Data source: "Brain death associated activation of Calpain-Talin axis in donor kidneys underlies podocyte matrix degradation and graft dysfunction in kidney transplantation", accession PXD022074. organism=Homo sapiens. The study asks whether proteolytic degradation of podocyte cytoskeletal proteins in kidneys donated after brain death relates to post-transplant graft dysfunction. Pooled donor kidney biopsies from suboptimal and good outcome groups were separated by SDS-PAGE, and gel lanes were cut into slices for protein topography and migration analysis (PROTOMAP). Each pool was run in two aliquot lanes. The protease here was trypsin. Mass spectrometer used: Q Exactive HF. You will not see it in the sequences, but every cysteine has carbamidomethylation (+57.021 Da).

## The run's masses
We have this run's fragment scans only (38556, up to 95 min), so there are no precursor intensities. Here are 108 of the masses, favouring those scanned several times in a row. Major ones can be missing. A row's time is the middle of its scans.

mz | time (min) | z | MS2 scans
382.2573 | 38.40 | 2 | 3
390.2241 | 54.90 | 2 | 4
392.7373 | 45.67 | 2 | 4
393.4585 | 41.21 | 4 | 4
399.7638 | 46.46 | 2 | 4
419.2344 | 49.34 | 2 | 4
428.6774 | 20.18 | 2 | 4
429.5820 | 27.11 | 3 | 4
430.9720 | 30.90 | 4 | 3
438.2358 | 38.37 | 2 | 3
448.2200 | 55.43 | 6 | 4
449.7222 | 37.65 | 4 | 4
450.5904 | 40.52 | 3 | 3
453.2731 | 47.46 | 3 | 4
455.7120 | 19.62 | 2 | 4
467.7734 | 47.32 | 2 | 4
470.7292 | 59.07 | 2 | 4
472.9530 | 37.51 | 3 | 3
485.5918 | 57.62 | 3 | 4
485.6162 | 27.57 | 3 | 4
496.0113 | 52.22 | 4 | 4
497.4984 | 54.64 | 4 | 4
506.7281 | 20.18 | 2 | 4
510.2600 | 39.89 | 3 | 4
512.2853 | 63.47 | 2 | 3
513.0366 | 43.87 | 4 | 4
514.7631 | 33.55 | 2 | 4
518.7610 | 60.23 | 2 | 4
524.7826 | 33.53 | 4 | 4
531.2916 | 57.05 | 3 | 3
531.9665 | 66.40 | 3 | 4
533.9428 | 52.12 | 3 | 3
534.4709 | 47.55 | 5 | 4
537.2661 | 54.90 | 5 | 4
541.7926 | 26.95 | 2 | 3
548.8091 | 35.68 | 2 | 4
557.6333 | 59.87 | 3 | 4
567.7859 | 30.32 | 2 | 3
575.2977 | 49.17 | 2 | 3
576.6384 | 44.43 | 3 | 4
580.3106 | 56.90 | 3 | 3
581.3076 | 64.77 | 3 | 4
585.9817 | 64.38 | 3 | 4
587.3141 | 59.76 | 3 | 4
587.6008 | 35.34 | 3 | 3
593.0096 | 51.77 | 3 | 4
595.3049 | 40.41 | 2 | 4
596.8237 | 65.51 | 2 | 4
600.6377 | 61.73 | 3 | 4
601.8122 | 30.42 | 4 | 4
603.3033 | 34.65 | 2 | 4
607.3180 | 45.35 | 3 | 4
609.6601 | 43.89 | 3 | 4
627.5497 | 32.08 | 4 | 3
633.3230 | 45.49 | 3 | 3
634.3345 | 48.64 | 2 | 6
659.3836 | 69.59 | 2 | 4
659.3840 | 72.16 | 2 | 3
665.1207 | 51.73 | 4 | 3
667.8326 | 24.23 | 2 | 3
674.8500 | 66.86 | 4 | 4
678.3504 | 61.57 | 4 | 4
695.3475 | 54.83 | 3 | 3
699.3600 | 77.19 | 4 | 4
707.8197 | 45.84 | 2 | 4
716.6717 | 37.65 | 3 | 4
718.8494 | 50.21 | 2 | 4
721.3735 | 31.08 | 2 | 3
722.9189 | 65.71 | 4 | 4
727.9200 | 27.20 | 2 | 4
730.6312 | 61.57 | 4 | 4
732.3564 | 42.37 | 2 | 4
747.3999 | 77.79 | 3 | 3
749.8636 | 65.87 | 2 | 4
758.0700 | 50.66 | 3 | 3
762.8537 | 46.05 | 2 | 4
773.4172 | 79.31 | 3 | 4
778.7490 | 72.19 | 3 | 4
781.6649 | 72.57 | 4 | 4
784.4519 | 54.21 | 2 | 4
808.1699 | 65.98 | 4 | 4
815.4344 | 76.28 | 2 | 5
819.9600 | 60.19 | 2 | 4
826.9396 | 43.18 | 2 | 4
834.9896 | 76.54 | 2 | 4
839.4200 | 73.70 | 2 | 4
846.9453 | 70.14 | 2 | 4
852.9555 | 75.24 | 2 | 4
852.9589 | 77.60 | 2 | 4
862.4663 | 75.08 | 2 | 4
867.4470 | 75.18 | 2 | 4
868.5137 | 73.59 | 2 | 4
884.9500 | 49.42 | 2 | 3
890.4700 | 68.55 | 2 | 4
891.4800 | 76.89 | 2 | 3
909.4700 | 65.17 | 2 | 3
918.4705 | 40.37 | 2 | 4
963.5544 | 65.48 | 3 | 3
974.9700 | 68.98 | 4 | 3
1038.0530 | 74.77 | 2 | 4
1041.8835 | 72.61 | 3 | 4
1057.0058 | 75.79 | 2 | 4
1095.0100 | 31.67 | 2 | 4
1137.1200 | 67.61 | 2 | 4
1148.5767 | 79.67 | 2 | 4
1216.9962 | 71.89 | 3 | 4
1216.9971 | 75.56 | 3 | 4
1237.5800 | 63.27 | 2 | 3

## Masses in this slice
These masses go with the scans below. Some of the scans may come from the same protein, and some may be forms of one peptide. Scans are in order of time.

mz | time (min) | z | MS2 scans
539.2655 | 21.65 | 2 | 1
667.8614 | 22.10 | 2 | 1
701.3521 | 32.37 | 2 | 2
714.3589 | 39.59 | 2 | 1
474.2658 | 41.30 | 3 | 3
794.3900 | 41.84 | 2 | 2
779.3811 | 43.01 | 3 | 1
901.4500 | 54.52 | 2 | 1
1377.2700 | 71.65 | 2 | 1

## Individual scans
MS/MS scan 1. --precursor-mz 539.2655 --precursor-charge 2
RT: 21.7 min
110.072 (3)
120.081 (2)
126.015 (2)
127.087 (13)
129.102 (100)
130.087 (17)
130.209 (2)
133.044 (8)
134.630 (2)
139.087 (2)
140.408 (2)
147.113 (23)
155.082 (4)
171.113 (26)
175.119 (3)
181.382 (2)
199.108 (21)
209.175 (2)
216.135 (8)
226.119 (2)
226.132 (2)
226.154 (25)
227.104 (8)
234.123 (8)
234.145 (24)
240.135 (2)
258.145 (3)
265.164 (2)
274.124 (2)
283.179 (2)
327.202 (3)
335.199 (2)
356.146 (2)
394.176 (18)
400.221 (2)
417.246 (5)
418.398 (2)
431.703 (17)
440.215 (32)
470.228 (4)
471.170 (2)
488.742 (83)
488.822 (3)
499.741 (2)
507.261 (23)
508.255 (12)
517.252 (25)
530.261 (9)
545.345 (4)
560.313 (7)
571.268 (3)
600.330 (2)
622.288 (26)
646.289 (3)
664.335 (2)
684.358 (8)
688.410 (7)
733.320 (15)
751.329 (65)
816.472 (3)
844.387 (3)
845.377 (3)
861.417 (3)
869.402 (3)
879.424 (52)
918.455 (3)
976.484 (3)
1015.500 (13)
Annotated peaks:
147.11	y1 +K
234.15	y2 +S
394.18	y3 +C
507.26	y4 +L
622.29	y5 +D
751.33	y6 +E
879.42	y7 +K
440.22	y7++
976.48	y8 +P
488.74	y8++
199.11	b2 +TP
327.20	b3 +K
571.27	b5 +ED
684.36	b6 +L
844.39	b7 +C
129.10	y1-H2O
130.09	y1-NH3
216.14	y2-H2O
733.32	y6-H2O
861.42	y7-H2O
431.70	y7-NH3++
171.11	a2
530.26	p-H2O++
226.15	PK internal
240.14	KE-H2O internal
258.15	KE internal
274.12	LC internal
470.23	PKED internal
133.04	imm C(cam)
Proposed sequence: TPKEDLCSK
Estimated probability: 0.99
From: Large ribosomal subunit protein bL28m (MRPL28, Q13084)

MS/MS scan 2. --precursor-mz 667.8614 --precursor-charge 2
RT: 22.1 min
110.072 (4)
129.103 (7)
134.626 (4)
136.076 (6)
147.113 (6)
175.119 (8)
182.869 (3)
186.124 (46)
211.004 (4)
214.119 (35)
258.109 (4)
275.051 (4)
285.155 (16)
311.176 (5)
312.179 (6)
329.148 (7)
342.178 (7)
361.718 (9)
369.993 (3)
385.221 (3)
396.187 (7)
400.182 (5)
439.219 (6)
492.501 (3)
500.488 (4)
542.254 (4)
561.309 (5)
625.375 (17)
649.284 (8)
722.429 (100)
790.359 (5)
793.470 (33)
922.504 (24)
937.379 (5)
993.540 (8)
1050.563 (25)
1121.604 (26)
Annotated peaks:
175.12	y1 +R
625.38	y5
722.43	y6 +P
361.72	y6++
793.47	y7 +A
922.50	y8 +E
993.54	y9 +A
1050.56	y10 +G
1121.60	y11 +A
561.31	y11++
214.12	b2 +NV
285.16	b3 +A
342.18	b4 +G
542.25	b6 +AE
396.19	b5-NH3
790.36	b9-NH3
186.12	a2
258.11	GAE internal
Proposed sequence: NVAGAEAPPPQKR
Estimated probability: 0.99
From: tRNA (guanine-N(7)-)-methyltransferase (METTL1, Q9UBP6)

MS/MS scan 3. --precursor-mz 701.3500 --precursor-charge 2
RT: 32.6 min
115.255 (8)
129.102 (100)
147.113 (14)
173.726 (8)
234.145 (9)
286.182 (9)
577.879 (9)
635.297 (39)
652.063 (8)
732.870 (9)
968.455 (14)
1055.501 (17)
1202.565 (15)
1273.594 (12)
Annotated peaks:
147.11	y1 +K
234.15	y2 +S
635.30	y6
968.46	y9 +GYL
1055.50	y10 +S
1202.57	y11 +F
1273.59	y12 +A
129.10	y1-H2O
Proposed sequence: KAFSGYLGTDQSK
Estimated probability: 0.90
From: S-formylglutathione hydrolase (ESD, P10768)

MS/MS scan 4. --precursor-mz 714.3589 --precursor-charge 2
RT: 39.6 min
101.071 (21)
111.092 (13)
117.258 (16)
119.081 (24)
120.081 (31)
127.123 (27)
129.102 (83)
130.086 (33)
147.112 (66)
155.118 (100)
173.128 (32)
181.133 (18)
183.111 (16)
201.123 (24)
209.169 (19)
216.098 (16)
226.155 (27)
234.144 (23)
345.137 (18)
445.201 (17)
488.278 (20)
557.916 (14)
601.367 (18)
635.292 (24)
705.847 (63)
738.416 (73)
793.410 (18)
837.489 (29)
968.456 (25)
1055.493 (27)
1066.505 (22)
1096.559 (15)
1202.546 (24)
Compared with scan 3, the neutral mass is about 26.02 Da heavier. Shared peaks include that scan's y1, y2, y6, y9, y10 and y11.
Annotated peaks:
147.11	y1 +K
234.14	y2 +S
635.29	y6
968.46	y9 +GYL
1055.49	y10 +S
1202.55	y11 +F
155.12	b1 +(+26.02)-K
226.16	b2 +A
793.41	b7
1066.51	b10 +GTD
129.10	y1-H2O
130.09	y1-NH3
127.12	a1
705.85	p-NH3++
345.14	TDQ internal
101.07	imm Q
120.08	imm F
Proposed sequence: (+26.02)-KAFSGYLGTDQSK
Estimated probability: 0.80
From: S-formylglutathione hydrolase (ESD, P10768), if the peptide is right

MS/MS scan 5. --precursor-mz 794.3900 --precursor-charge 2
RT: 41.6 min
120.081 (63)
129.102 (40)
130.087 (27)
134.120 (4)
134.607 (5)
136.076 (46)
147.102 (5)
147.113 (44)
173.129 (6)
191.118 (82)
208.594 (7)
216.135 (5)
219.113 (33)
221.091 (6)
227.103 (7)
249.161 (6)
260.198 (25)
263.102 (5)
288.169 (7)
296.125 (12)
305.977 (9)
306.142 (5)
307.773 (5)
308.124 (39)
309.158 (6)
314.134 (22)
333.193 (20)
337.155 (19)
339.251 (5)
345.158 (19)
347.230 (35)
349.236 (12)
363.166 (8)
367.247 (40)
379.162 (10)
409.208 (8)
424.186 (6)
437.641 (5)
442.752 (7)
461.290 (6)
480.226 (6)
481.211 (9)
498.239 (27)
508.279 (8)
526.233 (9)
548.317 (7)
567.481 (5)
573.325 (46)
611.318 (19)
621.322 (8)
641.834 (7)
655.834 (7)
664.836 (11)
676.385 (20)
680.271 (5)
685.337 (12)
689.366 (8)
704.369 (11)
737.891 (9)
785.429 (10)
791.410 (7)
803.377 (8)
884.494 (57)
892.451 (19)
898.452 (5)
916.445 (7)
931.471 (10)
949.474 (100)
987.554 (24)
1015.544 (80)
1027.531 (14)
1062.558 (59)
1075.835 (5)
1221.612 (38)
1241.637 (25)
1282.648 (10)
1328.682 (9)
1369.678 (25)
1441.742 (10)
Annotated peaks:
147.11	y1 +K
333.19	y2 +W
461.29	y3 +K
548.32	y4 +S
676.39	y5 +Q
791.41	y6 +D
892.45	y7 +T
949.47	y8 +G
1062.56	y9 +L
1282.65	y11 +GY
641.83	y11++
1369.68	y12 +S
685.34	y12++
219.11	b2 +AF
306.14	b3 +S
363.17	b4 +G
526.23	b5 +Y
129.10	y1-H2O
130.09	y1-NH3
931.47	y8-H2O
345.16	b4-H2O
191.12	a2
498.24	a5
216.14	SK internal
221.09	GY internal
308.12	SGY internal
120.08	imm F
136.08	imm Y
Proposed sequence: AFSGYLGTDQSKWK
Estimated probability: 0.90
From: S-formylglutathione hydrolase (ESD, P10768)

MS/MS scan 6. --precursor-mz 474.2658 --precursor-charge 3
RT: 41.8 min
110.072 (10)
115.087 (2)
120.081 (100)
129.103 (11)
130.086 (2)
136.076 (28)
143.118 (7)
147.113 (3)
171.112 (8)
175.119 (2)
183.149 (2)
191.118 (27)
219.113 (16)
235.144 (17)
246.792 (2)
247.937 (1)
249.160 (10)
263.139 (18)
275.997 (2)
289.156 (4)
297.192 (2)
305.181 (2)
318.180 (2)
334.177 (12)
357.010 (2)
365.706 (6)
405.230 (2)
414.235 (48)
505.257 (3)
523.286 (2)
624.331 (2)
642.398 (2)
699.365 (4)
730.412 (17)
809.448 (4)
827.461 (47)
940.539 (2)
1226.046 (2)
Annotated peaks:
147.11	y1 +K
305.18	y3 +TG
505.26	y5 +AE
730.41	y7 +PK
365.71	y7++
827.46	y8 +P
414.24	y8++
940.54	y9 +L
219.11	b2 +FA
318.18	b3 +V
129.10	y1-H2O
130.09	y1-NH3
809.45	y8-H2O
405.23	y8-H2O++
191.12	a2
143.12	AV-CO internal
171.11	AV internal
235.14	VY-CO internal
263.14	VY internal
297.19	PKA internal
334.18	AVY internal
523.29	PPKAE internal
624.33	PPKAET internal
120.08	imm F
136.08	imm Y
Proposed sequence: FAVYLPPKAETGK
Estimated probability: 0.99
From: S-formylglutathione hydrolase (ESD, P10768)

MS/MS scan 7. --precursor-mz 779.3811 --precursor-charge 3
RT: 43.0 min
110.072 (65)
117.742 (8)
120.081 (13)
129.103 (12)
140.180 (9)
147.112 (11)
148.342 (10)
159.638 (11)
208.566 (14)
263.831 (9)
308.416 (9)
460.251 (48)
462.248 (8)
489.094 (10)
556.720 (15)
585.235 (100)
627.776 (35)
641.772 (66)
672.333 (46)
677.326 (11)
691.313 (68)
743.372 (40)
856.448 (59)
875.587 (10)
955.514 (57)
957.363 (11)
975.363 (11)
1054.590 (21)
Annotated peaks:
460.25	y4
672.33	y6 +PD
743.37	y7 +A
856.45	y8 +I
955.51	y9 +V
1054.59	y10 +V
975.36	b9
556.72	b10++ +H
585.24	b11++ +G
641.77	b12++ +L
691.31	b13++ +V
957.36	b9-H2O
110.07	imm H
Proposed sequence: (+27.99)-SGYHQSASEHGLVVIAPDTSPR
Estimated probability: 0.30
From: S-formylglutathione hydrolase (ESD, P10768), if the peptide is right

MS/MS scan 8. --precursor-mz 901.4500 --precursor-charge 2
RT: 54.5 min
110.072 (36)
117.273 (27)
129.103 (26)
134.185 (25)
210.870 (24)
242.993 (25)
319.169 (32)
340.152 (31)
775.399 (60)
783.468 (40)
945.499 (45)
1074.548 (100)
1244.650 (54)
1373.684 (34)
Annotated peaks:
319.17	y3 +GSR
775.40	y7
945.50	y9 +AV
1074.55	y10 +E
1244.65	y12 +GL
1373.68	y13 +E
340.15	b3-H2O
Proposed sequence: ELDAEGLEAVQQTVGSR
Estimated probability: 0.90
From: Cilia- and flagella-associated protein 410 (CFAP410, O43822)

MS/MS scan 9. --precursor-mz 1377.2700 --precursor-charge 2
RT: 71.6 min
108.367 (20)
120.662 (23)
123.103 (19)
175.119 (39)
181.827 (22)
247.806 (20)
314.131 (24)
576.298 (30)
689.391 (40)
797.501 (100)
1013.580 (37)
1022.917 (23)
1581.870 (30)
Annotated peaks:
175.12	y1 +R
797.50	y7
1013.58	y9 +SE
1581.87	y14
576.30	b5
689.39	b6 +L
Proposed sequence: IYVAELIQQLQQQALSEPAVVQKR selected as M+1
Estimated probability: 0.80
Alternative assignments: IYVAELIQQ(+0.98)LQQQALSEPAVVQKR, probability 0.05
Either deamidation, or the instrument picked a heavier isotope.
From: Large ribosomal subunit protein bL28m (MRPL28, Q13084)

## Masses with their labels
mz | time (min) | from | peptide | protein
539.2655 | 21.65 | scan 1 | TPKEDLCSK | MRPL28
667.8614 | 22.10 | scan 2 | NVAGAEAPPPQKR | METTL1
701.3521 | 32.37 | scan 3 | KAFSGYLGTDQSK | ESD
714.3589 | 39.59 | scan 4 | (+26.02)-KAFSGYLGTDQSK (uncertain) | ESD, if the peptide is right
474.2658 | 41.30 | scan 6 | FAVYLPPKAETGK | ESD
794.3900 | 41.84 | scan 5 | AFSGYLGTDQSKWK | ESD
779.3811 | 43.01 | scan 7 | (+27.99)-SGYHQSASEHGLVVIAPDTSPR (only a guess) | ESD, if the peptide is right
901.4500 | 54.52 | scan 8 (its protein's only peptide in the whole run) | ELDAEGLEAVQQTVGSR | CFAP410 (rests on one peptide)
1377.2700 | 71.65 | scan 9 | IYVAELIQQLQQQALSEPAVVQKR selected as M+1 (uncertain) | MRPL28

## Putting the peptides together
- Scans 1 and 9: 2 peptides of Large ribosomal subunit protein bL28m (MRPL28, Q13084). These scans cover residues 148-156 and 229-252 of its 256 residues.
- Scans 3, 5 and 6: 3 peptides of S-formylglutathione hydrolase (ESD, P10768). These scans cover residues 32-44 and 186-200 of its 282 residues. Scans 4 and 7 may belong here too.